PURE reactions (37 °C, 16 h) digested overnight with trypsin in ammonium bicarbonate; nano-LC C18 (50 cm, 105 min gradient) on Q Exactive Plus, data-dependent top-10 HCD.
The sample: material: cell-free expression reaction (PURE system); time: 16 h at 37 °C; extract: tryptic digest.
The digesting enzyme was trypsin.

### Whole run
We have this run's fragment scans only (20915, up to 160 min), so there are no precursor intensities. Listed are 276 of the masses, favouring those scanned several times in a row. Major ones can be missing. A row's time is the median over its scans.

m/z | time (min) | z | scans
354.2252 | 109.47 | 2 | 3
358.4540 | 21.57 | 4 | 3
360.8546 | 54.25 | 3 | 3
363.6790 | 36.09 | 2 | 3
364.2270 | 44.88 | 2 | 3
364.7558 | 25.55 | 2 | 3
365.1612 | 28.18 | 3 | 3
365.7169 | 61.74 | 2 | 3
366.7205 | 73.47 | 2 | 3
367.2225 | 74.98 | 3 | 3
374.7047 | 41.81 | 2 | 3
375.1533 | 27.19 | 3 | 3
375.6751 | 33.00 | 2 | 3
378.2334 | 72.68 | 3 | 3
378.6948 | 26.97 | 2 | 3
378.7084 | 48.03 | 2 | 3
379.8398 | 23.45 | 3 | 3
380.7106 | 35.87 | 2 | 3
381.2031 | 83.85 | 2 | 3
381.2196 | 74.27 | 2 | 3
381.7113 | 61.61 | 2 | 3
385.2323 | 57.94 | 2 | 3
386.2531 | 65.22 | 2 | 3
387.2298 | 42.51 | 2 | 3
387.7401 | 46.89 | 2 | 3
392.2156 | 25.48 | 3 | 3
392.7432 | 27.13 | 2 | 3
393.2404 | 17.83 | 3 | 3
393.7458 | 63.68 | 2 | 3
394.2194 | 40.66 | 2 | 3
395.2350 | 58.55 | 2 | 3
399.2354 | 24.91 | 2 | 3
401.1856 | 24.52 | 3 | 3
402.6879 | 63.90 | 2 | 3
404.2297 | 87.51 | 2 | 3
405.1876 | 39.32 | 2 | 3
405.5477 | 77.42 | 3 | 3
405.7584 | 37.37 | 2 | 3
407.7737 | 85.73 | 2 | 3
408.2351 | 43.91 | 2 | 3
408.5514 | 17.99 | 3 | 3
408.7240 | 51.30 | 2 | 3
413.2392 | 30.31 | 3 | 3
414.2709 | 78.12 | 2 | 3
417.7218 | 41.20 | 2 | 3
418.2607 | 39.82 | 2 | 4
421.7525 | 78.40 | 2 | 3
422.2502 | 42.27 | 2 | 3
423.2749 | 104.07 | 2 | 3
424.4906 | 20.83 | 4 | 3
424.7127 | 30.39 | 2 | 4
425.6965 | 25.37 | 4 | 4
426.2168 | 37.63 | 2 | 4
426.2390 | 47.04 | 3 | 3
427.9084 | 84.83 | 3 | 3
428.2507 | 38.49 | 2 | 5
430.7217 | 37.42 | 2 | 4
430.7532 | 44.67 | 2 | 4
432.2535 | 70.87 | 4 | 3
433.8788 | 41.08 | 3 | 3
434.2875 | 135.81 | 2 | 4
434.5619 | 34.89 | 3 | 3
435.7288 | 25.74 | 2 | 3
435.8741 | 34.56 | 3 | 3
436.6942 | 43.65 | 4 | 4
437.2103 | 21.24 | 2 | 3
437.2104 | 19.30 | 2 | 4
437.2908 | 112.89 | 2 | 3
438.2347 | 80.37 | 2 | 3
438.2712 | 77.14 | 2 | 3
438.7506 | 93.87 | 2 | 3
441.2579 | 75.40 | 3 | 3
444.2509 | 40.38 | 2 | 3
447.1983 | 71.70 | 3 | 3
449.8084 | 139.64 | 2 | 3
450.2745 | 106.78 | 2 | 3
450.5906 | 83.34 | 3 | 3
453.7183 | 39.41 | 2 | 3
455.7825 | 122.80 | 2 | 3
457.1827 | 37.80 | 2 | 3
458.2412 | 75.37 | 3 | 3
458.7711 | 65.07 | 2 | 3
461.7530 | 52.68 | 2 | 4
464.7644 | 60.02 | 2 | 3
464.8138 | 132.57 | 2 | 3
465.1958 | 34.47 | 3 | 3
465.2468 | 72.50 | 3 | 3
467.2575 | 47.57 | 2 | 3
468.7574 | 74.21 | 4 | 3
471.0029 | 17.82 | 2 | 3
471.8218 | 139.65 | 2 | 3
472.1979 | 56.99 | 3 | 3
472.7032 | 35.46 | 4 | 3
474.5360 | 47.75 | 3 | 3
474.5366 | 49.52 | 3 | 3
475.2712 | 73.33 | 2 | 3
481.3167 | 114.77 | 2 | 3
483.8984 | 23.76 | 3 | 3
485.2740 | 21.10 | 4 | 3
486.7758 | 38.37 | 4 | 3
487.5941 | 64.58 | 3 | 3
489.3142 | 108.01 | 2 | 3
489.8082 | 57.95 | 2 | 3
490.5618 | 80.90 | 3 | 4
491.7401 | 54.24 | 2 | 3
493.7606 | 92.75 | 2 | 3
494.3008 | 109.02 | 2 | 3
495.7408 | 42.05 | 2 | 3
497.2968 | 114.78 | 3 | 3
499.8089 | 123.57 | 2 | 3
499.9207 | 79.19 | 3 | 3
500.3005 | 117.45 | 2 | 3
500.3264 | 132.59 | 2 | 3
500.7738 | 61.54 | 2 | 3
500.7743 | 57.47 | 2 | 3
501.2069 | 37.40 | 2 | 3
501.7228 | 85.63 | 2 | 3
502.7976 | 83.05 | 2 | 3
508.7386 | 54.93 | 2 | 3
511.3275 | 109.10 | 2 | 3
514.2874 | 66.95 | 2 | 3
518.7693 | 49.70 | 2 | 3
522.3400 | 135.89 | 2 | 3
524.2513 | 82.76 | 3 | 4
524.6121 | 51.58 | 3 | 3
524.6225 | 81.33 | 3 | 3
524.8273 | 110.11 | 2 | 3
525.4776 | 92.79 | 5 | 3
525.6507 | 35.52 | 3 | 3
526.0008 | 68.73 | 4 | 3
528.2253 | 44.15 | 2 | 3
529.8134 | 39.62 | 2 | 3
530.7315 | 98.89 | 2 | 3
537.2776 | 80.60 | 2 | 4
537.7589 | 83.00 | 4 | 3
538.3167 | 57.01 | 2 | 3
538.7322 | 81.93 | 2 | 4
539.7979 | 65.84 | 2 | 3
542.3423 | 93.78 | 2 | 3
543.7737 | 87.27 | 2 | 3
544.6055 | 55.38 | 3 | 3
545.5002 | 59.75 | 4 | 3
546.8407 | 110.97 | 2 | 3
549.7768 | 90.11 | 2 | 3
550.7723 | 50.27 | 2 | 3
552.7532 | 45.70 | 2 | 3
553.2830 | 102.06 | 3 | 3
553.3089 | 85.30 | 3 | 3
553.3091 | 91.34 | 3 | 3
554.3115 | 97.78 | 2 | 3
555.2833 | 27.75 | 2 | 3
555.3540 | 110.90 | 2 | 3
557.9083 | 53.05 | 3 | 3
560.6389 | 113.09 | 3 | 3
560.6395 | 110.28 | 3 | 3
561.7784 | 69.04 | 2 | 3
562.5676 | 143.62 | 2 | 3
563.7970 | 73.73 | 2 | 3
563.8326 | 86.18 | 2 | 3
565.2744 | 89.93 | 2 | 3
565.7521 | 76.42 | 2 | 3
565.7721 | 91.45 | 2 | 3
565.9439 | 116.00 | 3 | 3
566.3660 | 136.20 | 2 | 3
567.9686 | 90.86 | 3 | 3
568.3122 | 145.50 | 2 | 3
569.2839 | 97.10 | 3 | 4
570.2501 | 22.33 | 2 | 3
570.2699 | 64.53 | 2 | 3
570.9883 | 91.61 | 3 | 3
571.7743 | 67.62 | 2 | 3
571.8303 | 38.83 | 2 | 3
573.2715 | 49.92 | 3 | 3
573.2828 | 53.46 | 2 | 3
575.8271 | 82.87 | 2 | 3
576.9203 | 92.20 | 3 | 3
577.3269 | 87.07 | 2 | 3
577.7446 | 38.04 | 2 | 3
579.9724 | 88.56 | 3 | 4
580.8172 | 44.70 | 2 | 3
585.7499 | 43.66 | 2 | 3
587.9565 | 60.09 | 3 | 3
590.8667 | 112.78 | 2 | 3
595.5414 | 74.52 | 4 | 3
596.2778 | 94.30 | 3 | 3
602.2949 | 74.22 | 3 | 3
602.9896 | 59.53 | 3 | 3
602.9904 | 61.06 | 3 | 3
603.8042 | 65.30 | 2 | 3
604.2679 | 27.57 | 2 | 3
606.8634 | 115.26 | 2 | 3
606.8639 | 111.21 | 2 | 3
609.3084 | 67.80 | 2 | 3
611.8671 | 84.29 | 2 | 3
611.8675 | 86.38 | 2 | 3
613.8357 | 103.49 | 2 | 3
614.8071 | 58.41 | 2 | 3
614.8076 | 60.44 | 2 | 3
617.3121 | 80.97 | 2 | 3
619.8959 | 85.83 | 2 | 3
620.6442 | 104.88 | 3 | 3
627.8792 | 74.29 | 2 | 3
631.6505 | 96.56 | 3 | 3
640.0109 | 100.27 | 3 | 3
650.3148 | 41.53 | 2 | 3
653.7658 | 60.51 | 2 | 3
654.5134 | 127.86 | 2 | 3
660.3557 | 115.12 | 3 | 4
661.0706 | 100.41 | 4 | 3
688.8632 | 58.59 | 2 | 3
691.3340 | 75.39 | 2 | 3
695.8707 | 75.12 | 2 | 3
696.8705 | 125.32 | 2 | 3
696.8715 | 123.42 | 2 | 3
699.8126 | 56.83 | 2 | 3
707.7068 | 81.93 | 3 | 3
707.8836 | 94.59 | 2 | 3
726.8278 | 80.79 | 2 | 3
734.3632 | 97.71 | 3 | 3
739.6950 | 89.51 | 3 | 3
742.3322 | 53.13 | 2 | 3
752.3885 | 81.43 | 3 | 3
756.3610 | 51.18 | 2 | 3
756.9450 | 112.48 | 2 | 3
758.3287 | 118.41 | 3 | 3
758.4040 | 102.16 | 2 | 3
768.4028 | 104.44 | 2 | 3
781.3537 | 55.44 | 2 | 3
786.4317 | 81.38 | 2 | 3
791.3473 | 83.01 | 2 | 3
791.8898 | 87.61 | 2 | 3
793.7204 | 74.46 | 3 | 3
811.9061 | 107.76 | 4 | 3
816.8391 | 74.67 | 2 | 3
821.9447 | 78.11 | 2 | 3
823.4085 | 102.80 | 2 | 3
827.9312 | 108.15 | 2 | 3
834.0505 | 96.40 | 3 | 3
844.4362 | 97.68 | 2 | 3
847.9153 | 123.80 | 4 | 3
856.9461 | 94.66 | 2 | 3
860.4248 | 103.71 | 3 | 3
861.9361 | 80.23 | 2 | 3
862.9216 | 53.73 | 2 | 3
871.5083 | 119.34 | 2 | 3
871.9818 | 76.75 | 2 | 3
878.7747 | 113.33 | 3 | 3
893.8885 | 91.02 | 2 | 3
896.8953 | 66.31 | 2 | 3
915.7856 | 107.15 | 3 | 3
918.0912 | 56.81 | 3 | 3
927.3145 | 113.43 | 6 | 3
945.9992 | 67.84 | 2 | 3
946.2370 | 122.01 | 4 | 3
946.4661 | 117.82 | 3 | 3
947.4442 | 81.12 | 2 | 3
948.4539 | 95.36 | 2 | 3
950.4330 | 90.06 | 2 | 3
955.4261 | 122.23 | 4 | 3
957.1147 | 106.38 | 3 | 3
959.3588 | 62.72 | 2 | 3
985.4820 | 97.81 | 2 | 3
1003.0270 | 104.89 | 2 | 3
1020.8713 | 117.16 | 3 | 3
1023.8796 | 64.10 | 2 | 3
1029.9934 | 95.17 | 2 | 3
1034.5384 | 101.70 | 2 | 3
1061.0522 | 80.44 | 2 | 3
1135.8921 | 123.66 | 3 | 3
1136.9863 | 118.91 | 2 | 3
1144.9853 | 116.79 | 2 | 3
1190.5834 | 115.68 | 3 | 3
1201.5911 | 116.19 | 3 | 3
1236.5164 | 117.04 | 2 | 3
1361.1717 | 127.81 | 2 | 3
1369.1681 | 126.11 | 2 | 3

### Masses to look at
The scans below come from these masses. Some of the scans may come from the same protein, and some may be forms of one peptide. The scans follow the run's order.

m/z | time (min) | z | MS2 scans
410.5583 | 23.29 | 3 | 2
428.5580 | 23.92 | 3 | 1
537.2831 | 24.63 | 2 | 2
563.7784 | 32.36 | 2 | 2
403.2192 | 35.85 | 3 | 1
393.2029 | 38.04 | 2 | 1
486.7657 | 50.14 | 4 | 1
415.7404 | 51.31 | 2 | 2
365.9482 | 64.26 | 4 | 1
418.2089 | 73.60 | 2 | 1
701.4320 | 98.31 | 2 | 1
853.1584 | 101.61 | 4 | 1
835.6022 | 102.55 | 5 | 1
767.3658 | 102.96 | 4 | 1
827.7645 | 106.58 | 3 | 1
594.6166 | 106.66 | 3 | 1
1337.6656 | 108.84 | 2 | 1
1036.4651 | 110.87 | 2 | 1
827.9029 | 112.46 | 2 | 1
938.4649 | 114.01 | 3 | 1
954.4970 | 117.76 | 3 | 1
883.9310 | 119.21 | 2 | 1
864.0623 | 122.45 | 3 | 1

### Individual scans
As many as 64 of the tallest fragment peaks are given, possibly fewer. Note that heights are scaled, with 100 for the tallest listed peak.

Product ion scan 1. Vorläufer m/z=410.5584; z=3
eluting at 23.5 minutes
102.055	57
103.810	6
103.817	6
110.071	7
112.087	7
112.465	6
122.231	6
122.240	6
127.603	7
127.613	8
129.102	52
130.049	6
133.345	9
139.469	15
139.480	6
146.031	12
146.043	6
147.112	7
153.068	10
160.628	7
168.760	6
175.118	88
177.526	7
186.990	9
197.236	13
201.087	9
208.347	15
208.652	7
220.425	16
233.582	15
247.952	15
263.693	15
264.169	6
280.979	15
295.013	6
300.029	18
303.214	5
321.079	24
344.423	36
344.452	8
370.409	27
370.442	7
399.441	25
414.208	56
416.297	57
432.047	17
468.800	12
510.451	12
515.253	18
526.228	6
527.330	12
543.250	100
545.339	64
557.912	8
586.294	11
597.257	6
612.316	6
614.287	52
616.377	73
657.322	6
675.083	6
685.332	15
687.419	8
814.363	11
Matches:
#1 REQEAAELKR	secure
Protein: Translation initiation factor IF-2 (infB, P0A706, Escherichia coli)
Assigned peaks:
Imm-E 102.055
Imm-R-NH3 112.087
y1 175.118
int EA 201.087
y3²⁺ 208.652
y4-H2O²⁺ 264.169
y2 303.214
b3 414.208
y3 416.297
a4 515.253
b4-NH3 526.228
y4-H2O 527.330
b4 543.250
y4 545.339
a5 586.294
b5-NH3 597.257
b5 614.287
y5 616.377
y6 687.419
b7 814.363

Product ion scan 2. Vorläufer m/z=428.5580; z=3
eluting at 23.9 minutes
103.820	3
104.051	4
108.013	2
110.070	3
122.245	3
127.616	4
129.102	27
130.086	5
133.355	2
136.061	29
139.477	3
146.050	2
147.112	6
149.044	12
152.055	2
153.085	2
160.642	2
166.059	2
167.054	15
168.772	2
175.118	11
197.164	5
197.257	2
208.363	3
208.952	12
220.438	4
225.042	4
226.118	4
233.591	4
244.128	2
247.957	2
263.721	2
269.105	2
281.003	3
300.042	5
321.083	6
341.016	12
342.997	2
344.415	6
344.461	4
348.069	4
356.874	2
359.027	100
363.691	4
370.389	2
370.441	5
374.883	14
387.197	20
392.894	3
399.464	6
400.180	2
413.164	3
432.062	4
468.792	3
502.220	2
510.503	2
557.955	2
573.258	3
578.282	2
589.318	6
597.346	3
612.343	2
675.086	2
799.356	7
Matches:
#1 KIDKPEADPDR	probable
Protein: Translation initiation factor IF-2 (infB, P0A706, Escherichia coli)
Assigned peaks:
y1 175.118
y3 387.197
y7²⁺ 400.180
y4 502.220
y5 573.258
y10²⁺ 578.282
y7 799.356

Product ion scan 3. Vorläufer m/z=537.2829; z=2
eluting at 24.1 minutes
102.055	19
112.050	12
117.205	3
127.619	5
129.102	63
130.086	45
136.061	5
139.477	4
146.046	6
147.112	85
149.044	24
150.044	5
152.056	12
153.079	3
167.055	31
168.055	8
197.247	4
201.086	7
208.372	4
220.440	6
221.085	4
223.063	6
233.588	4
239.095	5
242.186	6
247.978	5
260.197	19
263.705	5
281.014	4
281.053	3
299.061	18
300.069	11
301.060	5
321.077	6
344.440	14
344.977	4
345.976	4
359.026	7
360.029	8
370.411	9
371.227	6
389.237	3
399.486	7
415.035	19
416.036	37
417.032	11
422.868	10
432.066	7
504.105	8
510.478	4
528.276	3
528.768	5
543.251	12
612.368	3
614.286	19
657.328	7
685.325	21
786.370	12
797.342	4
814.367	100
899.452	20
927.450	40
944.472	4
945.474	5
Relative to scan 1, this peptide measures about 156.10 Da lighter. Shared peaks include scan 1's b4, b5 and b7. Shifted by that mass: that scan's y2 to 147.112 (y1 here), y3 to 260.197 (y2 here), y4 to 389.237 (y3 here).
Matches:
#1 REQEAAELK	secure
Protein: Translation initiation factor IF-2 (infB, P0A706, Escherichia coli)
Assigned peaks:
Imm-E 102.055
y1-H2O 129.102
y1-NH3 130.086
y1 147.112
int EA 201.086
y2-H2O 242.186
y2 260.197
y3-H2O 371.227
y3 389.237
precursor-H2O²⁺ 528.276
precursor-NH3²⁺ 528.768
b4 543.251
b5 614.286
a6 657.328
b6 685.325
a7 786.370
b7-NH3 797.342
b7 814.367
y8-H2O 899.452
b8 927.450

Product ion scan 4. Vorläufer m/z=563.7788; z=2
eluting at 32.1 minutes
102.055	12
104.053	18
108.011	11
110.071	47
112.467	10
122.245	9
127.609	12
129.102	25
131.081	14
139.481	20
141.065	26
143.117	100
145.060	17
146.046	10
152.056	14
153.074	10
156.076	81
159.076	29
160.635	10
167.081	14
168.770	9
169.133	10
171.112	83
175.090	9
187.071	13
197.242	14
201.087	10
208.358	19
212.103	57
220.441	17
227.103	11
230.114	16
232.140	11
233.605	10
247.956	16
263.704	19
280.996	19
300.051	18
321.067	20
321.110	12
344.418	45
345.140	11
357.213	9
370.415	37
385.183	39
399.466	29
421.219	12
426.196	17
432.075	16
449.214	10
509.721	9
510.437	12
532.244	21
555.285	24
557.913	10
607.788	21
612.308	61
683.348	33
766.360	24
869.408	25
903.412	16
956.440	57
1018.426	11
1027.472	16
Matches:
#1 VASGEAGGITQH	secure
Protein: Translation initiation factor IF-2 (infB, P0A706, Escherichia coli)
Assigned peaks:
Imm-E 102.055
Imm-H 110.071
int AS-CO 131.081
int AS-H2O 141.065
a2 143.117
int SG 145.060
y1 156.076
int AS 159.076
b2 171.112
int GE 187.071
int EA 201.087
int TQ-H2O 212.103
int TQ 230.114
int ASGE 345.140
y3 385.183
b5-H2O 426.196
y5 555.285
y6 612.308
y7 683.348
y9 869.408
y10 956.440
y11 1027.472

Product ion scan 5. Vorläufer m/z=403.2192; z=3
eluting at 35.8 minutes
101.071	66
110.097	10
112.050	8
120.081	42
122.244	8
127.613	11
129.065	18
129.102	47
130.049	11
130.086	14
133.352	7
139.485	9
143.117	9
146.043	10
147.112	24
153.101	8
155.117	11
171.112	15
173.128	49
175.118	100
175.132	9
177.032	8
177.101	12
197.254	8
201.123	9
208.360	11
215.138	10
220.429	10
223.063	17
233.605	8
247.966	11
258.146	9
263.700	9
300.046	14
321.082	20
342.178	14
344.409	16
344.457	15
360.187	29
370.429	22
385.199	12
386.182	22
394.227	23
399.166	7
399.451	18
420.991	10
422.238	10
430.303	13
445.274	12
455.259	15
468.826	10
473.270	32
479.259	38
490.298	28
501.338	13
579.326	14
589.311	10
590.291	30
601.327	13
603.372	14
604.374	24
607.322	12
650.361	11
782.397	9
Matches:
#1 KGSSLQQGFQK	secure
Protein: Translation initiation factor IF-2 (infB, P0A706, Escherichia coli)
Assigned peaks:
Imm-Q 101.071
Imm-F 120.081
y1-H2O 129.102
y1-NH3 130.086
y1 147.112
y2-NH3 258.146
b4-H2O 342.178
b4 360.187
y3 422.238
a5 445.274
b5-H2O 455.259
b5 473.270
y4 479.259
y5-NH3 590.291
b6 601.327
y5 607.322

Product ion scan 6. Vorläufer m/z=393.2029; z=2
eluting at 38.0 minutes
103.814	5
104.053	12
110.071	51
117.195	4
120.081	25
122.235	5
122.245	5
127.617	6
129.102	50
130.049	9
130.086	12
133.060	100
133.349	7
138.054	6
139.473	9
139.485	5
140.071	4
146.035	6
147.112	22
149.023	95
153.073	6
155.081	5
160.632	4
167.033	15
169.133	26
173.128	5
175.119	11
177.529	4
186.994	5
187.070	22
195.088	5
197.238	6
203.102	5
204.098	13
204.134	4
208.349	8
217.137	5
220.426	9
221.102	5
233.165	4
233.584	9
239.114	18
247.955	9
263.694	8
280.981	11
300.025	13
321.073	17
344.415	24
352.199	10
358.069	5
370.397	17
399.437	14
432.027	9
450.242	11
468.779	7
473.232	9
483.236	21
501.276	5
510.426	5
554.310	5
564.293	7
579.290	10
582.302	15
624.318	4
Matches:
#1 HTIMVAN	probable
Protein: Methionine--tRNA ligase (metG, P00959, Escherichia coli)
Assigned peaks:
Imm-M 104.053
Imm-H 110.071
y1 133.060
y2-NH3 187.070
y2 204.098
b2-H2O 221.102
b2 239.114
b3 352.199
b4 483.236
a5 554.310
b5-H2O 564.293
b5 582.302

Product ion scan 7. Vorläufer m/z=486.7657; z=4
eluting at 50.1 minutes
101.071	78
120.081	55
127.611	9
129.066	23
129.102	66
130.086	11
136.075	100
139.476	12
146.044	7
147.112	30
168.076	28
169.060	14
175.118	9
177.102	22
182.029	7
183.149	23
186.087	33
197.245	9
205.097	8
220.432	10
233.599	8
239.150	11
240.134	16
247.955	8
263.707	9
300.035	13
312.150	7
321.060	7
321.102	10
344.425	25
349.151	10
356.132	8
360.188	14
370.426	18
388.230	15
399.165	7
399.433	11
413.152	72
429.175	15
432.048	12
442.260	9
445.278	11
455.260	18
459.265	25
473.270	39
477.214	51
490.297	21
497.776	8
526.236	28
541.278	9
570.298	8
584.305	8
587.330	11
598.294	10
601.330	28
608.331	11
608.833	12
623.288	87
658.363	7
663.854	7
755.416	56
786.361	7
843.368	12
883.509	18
Against scan 5, this peptide measures about 736.40 Da heavier. The peaks in common include that scan's b4, b5 and b6. Moved by the same mass: that scan's y1 to 883.509 (y8 here).
Matches:
#1 KGSSLQQGFQKPAQAVNR	secure
Protein: Translation initiation factor IF-2 (infB, P0A706, Escherichia coli)
Assigned peaks:
Imm-Q 101.071
Imm-F 120.081
y1 175.118
b4 360.188
y3 388.230
y8²⁺ 442.260
a5 445.278
b5-H2O 455.260
y4 459.265
b5 473.270
y9-NH3²⁺ 497.776
y5-NH3 570.298
b6-NH3 584.305
y5 587.330
b6 601.330
y11²⁺ 608.331
y11²⁺ isotope 608.833
y6 658.363
y12-NH3²⁺ 663.854
y7 755.416
y8 883.509

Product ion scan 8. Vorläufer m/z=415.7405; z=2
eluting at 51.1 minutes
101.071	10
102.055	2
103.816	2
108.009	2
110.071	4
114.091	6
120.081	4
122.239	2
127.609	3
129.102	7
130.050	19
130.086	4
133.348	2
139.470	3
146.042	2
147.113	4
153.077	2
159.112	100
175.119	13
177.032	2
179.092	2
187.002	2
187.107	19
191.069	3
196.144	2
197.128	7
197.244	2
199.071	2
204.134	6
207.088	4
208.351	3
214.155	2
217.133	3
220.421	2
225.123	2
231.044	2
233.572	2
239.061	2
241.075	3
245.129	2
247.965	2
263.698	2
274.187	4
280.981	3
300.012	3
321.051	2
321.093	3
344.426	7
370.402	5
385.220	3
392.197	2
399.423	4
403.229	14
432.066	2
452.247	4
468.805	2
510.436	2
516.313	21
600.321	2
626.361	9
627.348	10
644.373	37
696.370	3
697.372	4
Matches:
#1 SVQIEVR	secure
Protein: Translation initiation factor IF-2 (infB, P0A706, Escherichia coli)
Assigned peaks:
Imm-Q 101.071
Imm-E 102.055
a2 159.112
y1 175.119
b2 187.107
y2 274.187
y3-H2O 385.220
y3 403.229
y4 516.313
y5-H2O 626.361
y5-NH3 627.348
y5 644.373

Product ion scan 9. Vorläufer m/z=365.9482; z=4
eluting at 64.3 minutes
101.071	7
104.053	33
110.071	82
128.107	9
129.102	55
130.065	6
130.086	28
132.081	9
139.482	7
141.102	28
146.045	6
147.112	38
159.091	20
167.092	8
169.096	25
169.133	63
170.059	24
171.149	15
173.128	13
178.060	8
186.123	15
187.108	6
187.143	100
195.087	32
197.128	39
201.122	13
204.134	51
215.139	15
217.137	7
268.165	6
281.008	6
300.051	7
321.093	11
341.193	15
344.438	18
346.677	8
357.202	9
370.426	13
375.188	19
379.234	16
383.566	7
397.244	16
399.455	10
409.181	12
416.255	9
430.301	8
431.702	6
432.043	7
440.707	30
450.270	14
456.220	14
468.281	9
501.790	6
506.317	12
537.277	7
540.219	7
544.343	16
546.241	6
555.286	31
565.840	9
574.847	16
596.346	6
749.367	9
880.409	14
Matches:
#1 APVVTIMGHVDHGK	secure
Protein: Translation initiation factor IF-2 (infB, P0A706, Escherichia coli)
Assigned peaks:
Imm-M 104.053
Imm-H 110.071
y1-H2O 129.102
y1-NH3 130.086
a2 141.102
y1 147.112
int GH-CO 167.092
b2 169.096
int PV-CO 169.133
int VT-CO 173.128
y2-H2O 186.123
y2-NH3 187.108
int TI-CO 187.143
int GH 195.087
int PV 197.128
int VT 201.122
y2 204.134
int TI 215.139
b3 268.165
y3 341.193
y6²⁺ 346.677
y7²⁺ 375.188
int PVVT 397.244
int GHVD 409.181
y8-H2O²⁺ 431.702
y8²⁺ 440.707
b5-H2O 450.270
y4 456.220
b5 468.281
y5-H2O 537.277
y5 555.286
y7 749.367
y8 880.409

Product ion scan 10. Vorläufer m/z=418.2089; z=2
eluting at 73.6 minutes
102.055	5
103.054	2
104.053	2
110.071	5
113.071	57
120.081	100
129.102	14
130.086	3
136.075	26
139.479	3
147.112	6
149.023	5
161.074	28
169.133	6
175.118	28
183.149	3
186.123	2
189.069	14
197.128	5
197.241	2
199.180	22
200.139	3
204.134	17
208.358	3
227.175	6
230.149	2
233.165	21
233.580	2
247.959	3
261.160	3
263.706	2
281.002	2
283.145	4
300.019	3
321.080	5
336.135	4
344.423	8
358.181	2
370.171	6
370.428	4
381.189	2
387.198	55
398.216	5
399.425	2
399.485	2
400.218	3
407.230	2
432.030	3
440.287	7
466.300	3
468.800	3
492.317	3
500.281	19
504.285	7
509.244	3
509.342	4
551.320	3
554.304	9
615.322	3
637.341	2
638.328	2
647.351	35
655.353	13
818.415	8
Matches:
#1 GMFLPDR	probable
Protein: Methionine--tRNA ligase (metG, P00959, Escherichia coli)
Assigned peaks:
Imm-M 104.053
Imm-F 120.081
a2 161.074
y1 175.118
b2 189.069
int FL-CO 233.165
int FL 261.160
b3 336.135
y3-NH3 370.171
y6-NH3²⁺ 381.189
y3 387.198
y4 500.281
y5 647.351

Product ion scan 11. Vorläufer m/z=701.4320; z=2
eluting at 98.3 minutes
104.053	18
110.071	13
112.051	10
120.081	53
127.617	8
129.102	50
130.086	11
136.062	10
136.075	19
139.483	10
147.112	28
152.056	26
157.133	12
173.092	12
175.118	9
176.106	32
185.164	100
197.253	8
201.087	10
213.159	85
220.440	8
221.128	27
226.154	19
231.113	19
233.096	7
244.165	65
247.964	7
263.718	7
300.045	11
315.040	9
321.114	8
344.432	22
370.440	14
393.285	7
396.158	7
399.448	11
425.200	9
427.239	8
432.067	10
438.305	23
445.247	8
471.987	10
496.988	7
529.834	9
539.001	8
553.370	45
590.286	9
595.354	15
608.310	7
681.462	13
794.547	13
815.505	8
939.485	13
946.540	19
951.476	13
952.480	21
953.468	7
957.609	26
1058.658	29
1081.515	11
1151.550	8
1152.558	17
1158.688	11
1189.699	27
Matches:
#1 VLMTYLKPVLPK	secure
Protein: Methionine--tRNA ligase (metG, P00959, Escherichia coli)
Assigned peaks:
Imm-M 104.053
y1-H2O 129.102
y1-NH3 130.086
Imm-Y 136.075
y1 147.112
a2 185.164
b2 213.159
y2-H2O 226.154
int MT 233.096
y2 244.165
int MTY 396.158
b4-H2O 427.239
y4-H2O 438.305
b4 445.247
y9²⁺ 529.834
y5 553.370
y10²⁺ 595.354
b5 608.310
y6 681.462
y7 794.547
b8 946.540
y8 957.609
y9 1058.658
b10 1158.688
y10 1189.699

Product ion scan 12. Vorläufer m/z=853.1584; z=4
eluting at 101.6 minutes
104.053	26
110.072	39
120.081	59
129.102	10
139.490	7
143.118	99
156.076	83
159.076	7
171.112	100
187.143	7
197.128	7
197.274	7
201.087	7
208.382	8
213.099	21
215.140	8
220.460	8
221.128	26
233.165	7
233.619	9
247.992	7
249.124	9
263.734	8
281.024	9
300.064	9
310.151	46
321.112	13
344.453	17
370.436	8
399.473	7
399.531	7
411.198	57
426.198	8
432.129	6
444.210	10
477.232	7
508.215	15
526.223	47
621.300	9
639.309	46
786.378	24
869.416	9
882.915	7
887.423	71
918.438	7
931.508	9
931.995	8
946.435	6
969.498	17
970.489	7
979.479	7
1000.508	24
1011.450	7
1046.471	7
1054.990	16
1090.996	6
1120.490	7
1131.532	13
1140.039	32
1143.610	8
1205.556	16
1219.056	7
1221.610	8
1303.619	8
Matches:
#1 VASGEAGGITQHIGAYHVETENGMITFLDTPGH	probable
Protein: Translation initiation factor IF-2 (infB, P0A706, Escherichia coli)
Assigned peaks:
Imm-M 104.053
Imm-H 110.072
Imm-F 120.081
a2 143.118
y1 156.076
int AS 159.076
b2 171.112
int IT-CO 187.143
int IT-H2O 197.128
int EA 201.087
y2 213.099
int IT 215.140
int TF-CO 221.128
int TF 249.124
y3 310.151
y4 411.198
b5-H2O 426.198
b5 444.210
int TFLD 477.232
y5-H2O 508.215
y5 526.223
y6-H2O 621.300
y6 639.309
y7 786.378
y8-H2O 869.416
y8 887.423
y9 1000.508
y10 1131.532
b23²⁺ 1140.039
b24²⁺ 1205.556
b13 1221.610
b26-H2O²⁺ 1303.619

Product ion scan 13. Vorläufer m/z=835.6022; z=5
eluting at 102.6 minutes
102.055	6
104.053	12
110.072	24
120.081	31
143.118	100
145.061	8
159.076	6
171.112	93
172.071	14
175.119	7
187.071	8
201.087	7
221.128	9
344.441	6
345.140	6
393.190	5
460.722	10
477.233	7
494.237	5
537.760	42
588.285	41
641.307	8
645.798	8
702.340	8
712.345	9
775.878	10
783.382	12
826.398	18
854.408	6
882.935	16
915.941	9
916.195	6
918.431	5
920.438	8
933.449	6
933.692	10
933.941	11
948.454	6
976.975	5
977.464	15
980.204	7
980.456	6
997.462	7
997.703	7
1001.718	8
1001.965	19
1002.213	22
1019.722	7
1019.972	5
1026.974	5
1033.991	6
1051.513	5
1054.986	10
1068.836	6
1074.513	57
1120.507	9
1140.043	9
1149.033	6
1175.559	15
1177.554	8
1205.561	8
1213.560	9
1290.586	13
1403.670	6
Relative to scan 12, this peptide measures about 764.37 Da heavier. Shared peaks include scan 12's b2, b23²⁺ and b24²⁺. Moved by the same mass: that scan's y1 to 920.438 (y8 here), y2 to 977.464 (y9 here), y3 to 1074.513 (y10 here), y4 to 1175.559 (y11 here), y5 to 1290.586 (y12 here).
Matches:
#1 VASGEAGGITQHIGAYHVETENGMITFLDTPGHAAFTSMR	secure
Protein: Translation initiation factor IF-2 (infB, P0A706, Escherichia coli)
Assigned peaks:
Imm-E 102.055
Imm-M 104.053
Imm-H 110.072
Imm-F 120.081
a2 143.118
int SG 145.061
int AS 159.076
b2 171.112
int NG 172.071
y1 175.119
int GE 187.071
int EA 201.087
int TEN 345.140
y3 393.190
y8²⁺ 460.722
int TFLD 477.233
y4 494.237
y10²⁺ 537.760
y11²⁺ 588.285
y5 641.307
y12²⁺ 645.798
y13²⁺ 702.340
y6 712.345
y14²⁺ 775.878
y7 783.382
y15²⁺ 826.398
y16²⁺ 882.935
y8 920.438
y17²⁺ 948.454
y18²⁺ 976.975
y9 977.464
y19²⁺ 1033.991
y10 1074.513
b23²⁺ 1140.043
y21²⁺ 1149.033
y11 1175.559
b24²⁺ 1205.561
y22²⁺ 1213.560
y12 1290.586
y13 1403.670

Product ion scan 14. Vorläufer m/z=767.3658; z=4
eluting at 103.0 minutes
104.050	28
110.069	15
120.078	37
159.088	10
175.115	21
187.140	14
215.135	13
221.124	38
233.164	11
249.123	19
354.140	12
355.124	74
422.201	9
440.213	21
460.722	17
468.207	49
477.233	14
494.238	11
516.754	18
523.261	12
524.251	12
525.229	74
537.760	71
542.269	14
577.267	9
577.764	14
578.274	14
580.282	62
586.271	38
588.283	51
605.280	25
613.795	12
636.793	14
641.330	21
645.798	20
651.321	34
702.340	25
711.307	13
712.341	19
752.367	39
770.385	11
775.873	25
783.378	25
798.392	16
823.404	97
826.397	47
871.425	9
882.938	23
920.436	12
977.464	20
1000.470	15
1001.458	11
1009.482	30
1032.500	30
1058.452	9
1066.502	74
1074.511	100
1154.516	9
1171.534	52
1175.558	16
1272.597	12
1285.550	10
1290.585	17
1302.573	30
Relative to scan 13, the neutral mass is about 1107.54 Da lighter. Recurring here: that scan's y11, y11²⁺, y12, y12²⁺, y13²⁺, y14²⁺, y15²⁺ and y16²⁺. Moved by the same mass, divided by the ion's charge: that scan's b23²⁺ to 586.271 (b11²⁺ here).
Matches:
#1 IGAYHVETENGMITFLDTPGHAAFTSMR	secure
Protein: Translation initiation factor IF-2 (infB, P0A706, Escherichia coli)
Assigned peaks:
Imm-H 110.069
Imm-F 120.078
int TF 249.123
y8²⁺ 460.722
int TFLD 477.233
y4 494.238
y10²⁺ 537.760
b5 542.269
b11-H2O²⁺ 577.267
b11²⁺ 586.271
y11²⁺ 588.283
y12-H2O²⁺ 636.793
y12²⁺ 645.798
y13²⁺ 702.340
y6 712.341
b7-H2O 752.367
b7 770.385
y14²⁺ 775.873
y7 783.378
y15²⁺ 826.397
b8 871.425
y16²⁺ 882.938
y8 920.436
y9 977.464
b9 1000.470
y10 1074.511
b11-NH3 1154.516
b11 1171.534
y11 1175.558
b12-NH3 1285.550
y12 1290.585
b12 1302.573

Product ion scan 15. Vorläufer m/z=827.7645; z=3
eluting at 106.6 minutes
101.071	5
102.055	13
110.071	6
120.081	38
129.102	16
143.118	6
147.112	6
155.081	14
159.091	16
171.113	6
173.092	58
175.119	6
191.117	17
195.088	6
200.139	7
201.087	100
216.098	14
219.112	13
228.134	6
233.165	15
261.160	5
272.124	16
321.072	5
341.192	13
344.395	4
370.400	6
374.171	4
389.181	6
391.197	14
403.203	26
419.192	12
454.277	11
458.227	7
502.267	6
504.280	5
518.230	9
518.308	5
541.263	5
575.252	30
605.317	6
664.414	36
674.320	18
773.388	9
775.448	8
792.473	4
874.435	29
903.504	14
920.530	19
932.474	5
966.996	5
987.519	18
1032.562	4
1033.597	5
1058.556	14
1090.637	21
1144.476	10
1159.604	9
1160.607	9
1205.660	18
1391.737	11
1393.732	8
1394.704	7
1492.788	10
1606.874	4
Matches:
#1 AEAFLNTELTWDGIQQPLLGHK	secure
Protein: Methionine--tRNA ligase (metG, P00959, Escherichia coli)
Assigned peaks:
Imm-Q 101.071
Imm-E 102.055
Imm-H 110.071
Imm-F 120.081
y1-H2O 129.102
int GI-CO 143.118
y1 147.112
Imm-W 159.091
int GI 171.113
a2 173.092
int AF-CO 191.117
int GH 195.088
int LN-CO 200.139
b2 201.087
int NT 216.098
int AF 219.112
int LN 228.134
b3 272.124
y3 341.192
a4 391.197
b4 419.192
y4 454.277
int LNTE 458.227
int PLLGH 518.308
y6 664.414
y7-NH3 775.448
y7 792.473
y8-NH3 903.504
y8 920.530
y17-NH3²⁺ 966.996
y10 1090.637
y11 1205.660
y12 1391.737
y13 1492.788
Apparently also in the isolation window: IFSFTALTVVGDGNGR, charge 2, m/z 827.43; its peaks: y1 175.119, b2 261.160, y4 403.203, y5 518.230, y6 575.252, y7 674.320, y8 773.388, y9 874.435, y10 987.519, y11 1058.556, y12 1159.604

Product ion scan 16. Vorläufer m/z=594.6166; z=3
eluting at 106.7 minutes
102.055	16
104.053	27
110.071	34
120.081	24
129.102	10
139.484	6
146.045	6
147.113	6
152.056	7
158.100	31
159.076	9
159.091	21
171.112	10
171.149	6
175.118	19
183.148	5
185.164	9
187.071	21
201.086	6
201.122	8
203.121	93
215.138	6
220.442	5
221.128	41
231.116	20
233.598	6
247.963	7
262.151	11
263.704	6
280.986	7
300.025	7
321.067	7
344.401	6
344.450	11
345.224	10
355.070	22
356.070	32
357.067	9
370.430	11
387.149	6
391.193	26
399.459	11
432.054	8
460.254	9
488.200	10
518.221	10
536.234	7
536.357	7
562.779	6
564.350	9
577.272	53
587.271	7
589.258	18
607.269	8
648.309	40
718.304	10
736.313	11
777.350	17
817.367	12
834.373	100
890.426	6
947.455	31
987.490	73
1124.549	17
Matches:
#1 TFTDAAEVIGEAWESR	secure
Protein: Methionine--tRNA ligase (metG, P00959, Escherichia coli)
Assigned peaks:
Imm-E 102.055
Imm-F 120.081
int DA-CO 159.076
Imm-W 159.091
int IG 171.112
y1 175.118
int DA 187.071
int AE 201.086
a2 221.128
y2 262.151
int DAAE 387.149
y3 391.193
b5-H2O 518.221
b5 536.234
y4 577.272
b6-H2O 589.258
b6 607.269
y5 648.309
b7-H2O 718.304
b7 736.313
y6 777.350
b8-H2O 817.367
y7 834.373
y8 947.455
Apparently also in the isolation window: MVVTLIHPIAMDDGLR, charge 3, m/z 594.32; its peaks: b2 231.116, y3 345.224, y4 460.254, y9 987.490, y10 1124.549

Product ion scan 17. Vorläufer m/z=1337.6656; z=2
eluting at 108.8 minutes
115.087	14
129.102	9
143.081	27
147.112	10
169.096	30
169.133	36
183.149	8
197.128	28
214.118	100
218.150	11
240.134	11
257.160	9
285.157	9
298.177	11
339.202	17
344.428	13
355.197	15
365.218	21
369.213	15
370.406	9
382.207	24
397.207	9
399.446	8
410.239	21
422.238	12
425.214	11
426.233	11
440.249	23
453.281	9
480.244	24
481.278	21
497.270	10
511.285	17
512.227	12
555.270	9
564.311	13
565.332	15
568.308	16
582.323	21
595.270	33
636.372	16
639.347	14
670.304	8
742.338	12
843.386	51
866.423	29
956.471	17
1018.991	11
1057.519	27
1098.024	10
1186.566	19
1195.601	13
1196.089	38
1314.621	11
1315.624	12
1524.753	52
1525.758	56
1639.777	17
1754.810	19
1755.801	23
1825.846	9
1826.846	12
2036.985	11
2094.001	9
Matches:
#1 AAAAPVTGPLADDPIQETITFDDFAK	secure
Protein: Methionine--tRNA ligase (metG, P00959, Escherichia coli)
Assigned peaks:
a2 115.087
y1-H2O 129.102
b2 143.081
y1 147.112
int AP 169.096
int PV-CO 169.133
int PV 197.128
b3 214.118
y2 218.150
int AAP 240.134
a4 257.160
b4 285.157
int PVT 298.177
int PIQ 339.202
int PVTG 355.197
y3 365.218
int APVT 369.213
b5 382.207
int PLAD 397.207
a6 453.281
y4 480.244
b6 481.278
b7-H2O 564.311
int PVTGPL 565.332
b7 582.323
y5 595.270
b8 639.347
y6 742.338
y7 843.386
y8 956.471
y9 1057.519
y10 1186.566
y22²⁺ 1195.601
y11 1314.621
y11 isotope 1315.624
y13 1524.753
y13 isotope 1525.758
y14 1639.777
y15 1754.810
y15 isotope 1755.801
y16 1825.846
y16 isotope 1826.846

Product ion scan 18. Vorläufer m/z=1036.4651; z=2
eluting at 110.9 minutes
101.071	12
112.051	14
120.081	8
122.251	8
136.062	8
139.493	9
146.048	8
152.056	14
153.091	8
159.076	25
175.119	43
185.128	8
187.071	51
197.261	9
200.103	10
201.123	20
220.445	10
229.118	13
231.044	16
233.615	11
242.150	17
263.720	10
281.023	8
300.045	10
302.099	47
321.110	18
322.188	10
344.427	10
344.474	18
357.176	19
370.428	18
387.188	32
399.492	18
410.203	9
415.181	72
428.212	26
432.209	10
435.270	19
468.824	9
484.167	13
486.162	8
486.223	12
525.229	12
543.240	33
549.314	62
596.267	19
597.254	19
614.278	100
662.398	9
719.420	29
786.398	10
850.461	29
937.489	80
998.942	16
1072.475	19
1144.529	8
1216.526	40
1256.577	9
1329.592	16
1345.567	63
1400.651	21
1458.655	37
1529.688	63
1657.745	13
Matches:
#1 DADLQAIC(gsh)SMGINLFR	probable
Protein: Methionine--tRNA ligase (metG, P00959, Escherichia coli)
Assigned peaks:
Imm-Q 101.071
Imm-F 120.081
a2 159.076
y1 175.119
int AI 185.128
b2 187.071
int QA 200.103
int DL-CO 201.123
int DL 229.118
int LQ 242.150
b3 302.099
y2 322.188
int DLQ 357.176
a4 387.188
b4 415.181
int ADLQ 428.212
y3 435.270
b5-H2O 525.229
b5 543.240
y4 549.314
b6-H2O 596.267
b6-NH3 597.254
b6 614.278
y5 662.398
y6 719.420
y7 850.461
y8 937.489
y9 1345.567
y10 1458.655
y11 1529.688
y12 1657.745

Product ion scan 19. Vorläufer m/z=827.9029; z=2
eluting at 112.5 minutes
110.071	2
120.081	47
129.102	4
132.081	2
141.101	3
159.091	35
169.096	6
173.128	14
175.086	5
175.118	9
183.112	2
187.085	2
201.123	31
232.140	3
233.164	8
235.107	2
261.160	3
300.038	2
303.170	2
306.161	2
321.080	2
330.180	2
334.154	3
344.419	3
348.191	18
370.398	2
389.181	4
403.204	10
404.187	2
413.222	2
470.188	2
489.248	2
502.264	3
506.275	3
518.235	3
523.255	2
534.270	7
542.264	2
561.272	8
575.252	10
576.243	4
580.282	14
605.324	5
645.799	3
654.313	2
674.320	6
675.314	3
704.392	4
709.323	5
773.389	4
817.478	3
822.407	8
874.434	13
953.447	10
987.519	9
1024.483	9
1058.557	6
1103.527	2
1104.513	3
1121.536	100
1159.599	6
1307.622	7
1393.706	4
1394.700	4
Matches:
#1 SLFWPAMLEGSNFR	secure
Protein: Methionine--tRNA ligase (metG, P00959, Escherichia coli)
Assigned peaks:
Imm-F 120.081
int PA-CO 141.101
Imm-W 159.091
int PA 169.096
a2 173.128
y1 175.118
b2-H2O 183.112
b2 201.123
int LF-CO 233.164
int LF 261.160
int FW-CO 306.161
b3-H2O 330.180
int FW 334.154
b3 348.191
int PAML 413.222
a4 506.275
y4 523.255
b4 534.270
int PAMLE 542.264
y10²⁺ 561.272
y5 580.282
y11-NH3²⁺ 645.799
y11²⁺ 654.313
y6 709.323
y7 822.407
y8 953.447
y9 1024.483
y10-H2O 1103.527
y10-NH3 1104.513
y10 1121.536
y11 1307.622

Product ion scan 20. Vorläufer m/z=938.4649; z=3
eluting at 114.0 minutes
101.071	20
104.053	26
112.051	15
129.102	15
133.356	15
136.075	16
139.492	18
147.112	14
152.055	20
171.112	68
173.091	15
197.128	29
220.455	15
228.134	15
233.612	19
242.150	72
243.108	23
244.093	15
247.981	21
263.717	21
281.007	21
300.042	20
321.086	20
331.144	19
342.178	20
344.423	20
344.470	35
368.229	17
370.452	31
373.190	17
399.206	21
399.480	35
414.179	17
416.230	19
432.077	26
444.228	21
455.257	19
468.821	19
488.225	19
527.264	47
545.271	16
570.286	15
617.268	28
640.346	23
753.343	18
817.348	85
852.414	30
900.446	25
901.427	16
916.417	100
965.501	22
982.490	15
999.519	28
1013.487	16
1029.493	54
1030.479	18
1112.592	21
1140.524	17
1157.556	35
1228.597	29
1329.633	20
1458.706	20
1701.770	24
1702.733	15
Matches:
#1 LGAMATINQVIDQETAQLVAEEM(ox)GHK	secure
Protein: Translation initiation factor IF-2 (infB, P0A706, Escherichia coli)
Assigned peaks:
Imm-Q 101.071
Imm-M 104.053
y1-H2O 129.102
y1 147.112
b2 171.112
int AT 173.091
int IN 228.134
b3 242.150
int NQ 243.108
int DQ 244.093
int GAMA 331.144
int NQV 342.178
b4 373.190
a5 416.230
b5 444.228
int INQV 455.257
y4 488.225
b6-H2O 527.264
b6 545.271
y10-H2O²⁺ 570.286
y5 617.268
b7-H2O 640.346
y7 817.348
y8-CH4SO 852.414
b9 900.446
y8 916.417
y9-CH4SO 965.501
b10-NH3 982.490
b10 999.519
y9 1029.493
b11 1112.592
y10-NH3 1140.524
y10 1157.556
y11 1228.597
y12 1329.633
y13 1458.706
y15 1701.770

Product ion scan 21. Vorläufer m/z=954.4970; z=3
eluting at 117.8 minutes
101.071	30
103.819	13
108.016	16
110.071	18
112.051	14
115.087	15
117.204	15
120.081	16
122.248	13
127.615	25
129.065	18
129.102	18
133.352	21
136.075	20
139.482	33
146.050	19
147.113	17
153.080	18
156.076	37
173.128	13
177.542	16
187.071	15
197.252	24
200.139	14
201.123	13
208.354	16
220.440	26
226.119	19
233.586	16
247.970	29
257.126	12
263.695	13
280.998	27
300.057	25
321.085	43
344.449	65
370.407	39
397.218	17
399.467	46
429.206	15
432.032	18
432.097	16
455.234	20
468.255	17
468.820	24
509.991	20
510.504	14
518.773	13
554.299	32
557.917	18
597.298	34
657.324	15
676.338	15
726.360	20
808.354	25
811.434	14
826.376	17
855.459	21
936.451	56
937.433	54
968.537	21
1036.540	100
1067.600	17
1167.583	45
Matches:
#1 GAQATDIVVLVVAADDGVMPQTIEAIQH	secure
Protein: Translation initiation factor IF-2 (infB, P0A706, Escherichia coli)
Assigned peaks:
a2 101.071
Imm-H 110.071
b2 129.065
y1 156.076
y4-NH3²⁺ 226.119
b3 257.126
y3 397.218
b5 429.206
y4 468.255
y9²⁺ 518.773
y5 597.298
b7 657.324
y7 811.434
b9 855.459
b10 968.537
y9 1036.540
b11 1067.600
y10 1167.583

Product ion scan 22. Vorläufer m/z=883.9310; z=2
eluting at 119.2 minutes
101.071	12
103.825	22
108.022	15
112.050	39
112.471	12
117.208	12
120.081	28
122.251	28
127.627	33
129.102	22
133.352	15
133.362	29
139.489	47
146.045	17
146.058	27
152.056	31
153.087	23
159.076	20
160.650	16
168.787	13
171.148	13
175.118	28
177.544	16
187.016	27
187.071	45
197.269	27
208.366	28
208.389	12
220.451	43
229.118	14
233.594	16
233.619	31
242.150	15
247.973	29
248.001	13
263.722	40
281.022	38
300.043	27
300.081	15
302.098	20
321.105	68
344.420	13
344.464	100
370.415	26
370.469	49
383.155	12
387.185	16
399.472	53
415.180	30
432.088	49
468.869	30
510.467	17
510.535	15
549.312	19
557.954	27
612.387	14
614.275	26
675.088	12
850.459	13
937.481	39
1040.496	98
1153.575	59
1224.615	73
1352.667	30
Compared with scan 18, this peptide measures about 305.07 Da lighter. Recurring here: scan 18's b2, b3, b4, b6, y1, y4, y7 and y8. Moved by the same mass: scan 18's y9 to 1040.496, y10 to 1153.575, y11 to 1224.615, y12 to 1352.667.
Matches:
#1 DADLQAICSMGINLFR	secure
Protein: Methionine--tRNA ligase (metG, P00959, Escherichia coli)
Assigned peaks:
Imm-Q 101.071
Imm-F 120.081
a2 159.076
y1 175.118
b2 187.071
b3 302.098
a4 387.185
b4 415.180
y4 549.312
b6 614.275
y7 850.459
y8 937.481
y9 1040.496
y10 1153.575
y11 1224.615
y12 1352.667

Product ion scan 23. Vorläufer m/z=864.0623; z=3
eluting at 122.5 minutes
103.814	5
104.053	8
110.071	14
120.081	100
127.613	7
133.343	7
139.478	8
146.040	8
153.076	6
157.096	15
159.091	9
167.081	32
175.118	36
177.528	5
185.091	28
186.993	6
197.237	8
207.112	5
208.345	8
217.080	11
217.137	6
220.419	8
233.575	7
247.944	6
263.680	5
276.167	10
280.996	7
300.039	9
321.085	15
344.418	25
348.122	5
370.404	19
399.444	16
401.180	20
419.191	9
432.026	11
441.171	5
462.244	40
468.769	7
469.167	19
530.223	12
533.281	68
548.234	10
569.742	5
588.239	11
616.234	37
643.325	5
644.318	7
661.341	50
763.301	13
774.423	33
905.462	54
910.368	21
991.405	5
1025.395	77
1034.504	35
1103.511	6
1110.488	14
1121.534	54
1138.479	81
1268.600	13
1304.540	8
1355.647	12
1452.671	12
Matches:
#1 DSEHFFFDLPSFSEMLQAWTR	secure
Protein: Methionine--tRNA ligase (metG, P00959, Escherichia coli)
Assigned peaks:
Imm-M 104.053
Imm-H 110.071
Imm-F 120.081
int PS-CO 157.096
Imm-W 159.091
int PS-H2O 167.081
y1 175.118
int PS 185.091
int SE 217.080
y2 276.167
int SEM 348.122
int PSFS 419.191
a4 441.171
y3 462.244
b4 469.167
y4 533.281
int PSFSE 548.234
b9²⁺ 569.742
a5 588.239
b5 616.234
y5-H2O 643.325
y5-NH3 644.318
y5 661.341
b6 763.301
y6 774.423
y7 905.462
b7 910.368
b8 1025.395
y8 1034.504
a9 1110.488
y9 1121.534
b9 1138.479
y10 1268.600
y11 1355.647

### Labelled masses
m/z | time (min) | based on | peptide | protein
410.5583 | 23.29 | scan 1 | REQEAAELKR | infB
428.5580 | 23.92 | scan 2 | KIDKPEADPDR | infB
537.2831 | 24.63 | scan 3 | REQEAAELK | infB
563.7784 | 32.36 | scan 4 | VASGEAGGITQH | infB
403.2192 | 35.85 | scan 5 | KGSSLQQGFQK | infB
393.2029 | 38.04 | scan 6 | HTIMVAN | metG
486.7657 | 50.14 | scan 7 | KGSSLQQGFQKPAQAVNR | infB
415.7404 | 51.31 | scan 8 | SVQIEVR | infB
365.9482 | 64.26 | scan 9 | APVVTIMGHVDHGK | infB
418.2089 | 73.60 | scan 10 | GMFLPDR | metG
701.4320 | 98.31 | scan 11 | VLMTYLKPVLPK | metG
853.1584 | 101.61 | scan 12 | VASGEAGGITQHIGAYHVETENGMITFLDTPGH | infB
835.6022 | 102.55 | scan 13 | VASGEAGGITQHIGAYHVETENGMITFLDTPGHAAFTSMR | infB
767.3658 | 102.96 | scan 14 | IGAYHVETENGMITFLDTPGHAAFTSMR | infB
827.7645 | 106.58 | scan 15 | AEAFLNTELTWDGIQQPLLGHK | metG
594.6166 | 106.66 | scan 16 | TFTDAAEVIGEAWESR | metG
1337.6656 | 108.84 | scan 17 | AAAAPVTGPLADDPIQETITFDDFAK | metG
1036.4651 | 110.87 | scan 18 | DADLQAIC(gsh)SMGINLFR | metG
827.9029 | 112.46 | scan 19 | SLFWPAMLEGSNFR | metG
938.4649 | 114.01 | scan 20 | LGAMATINQVIDQETAQLVAEEM(ox)GHK | infB
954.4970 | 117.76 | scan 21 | GAQATDIVVLVVAADDGVMPQTIEAIQH | infB
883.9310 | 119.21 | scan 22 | DADLQAICSMGINLFR | metG
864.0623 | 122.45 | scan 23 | DSEHFFFDLPSFSEMLQAWTR | metG

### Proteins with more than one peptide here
- Scans 1, 2, 3, 4, 5, 7, 8, 9, 12, 13, 14, 20 and 21: 13 peptides of Translation initiation factor IF-2 (infB, P0A706, Escherichia coli). These scans cover residues 80-86, 176-185, 291-308, 339-364, 391-404, 416-455, 458-485 and 499-509 of its 890 residues.
- Scans 6, 10, 11, 15, 16, 17, 18, 19, 22 and 23: 9 peptides of Methionine--tRNA ligase (metG, P00959, Escherichia coli). These scans cover residues 134-140, 187-207, 303-316, 421-436, 471-498, 503-524, 553-578 and 630-636 of its 677 residues.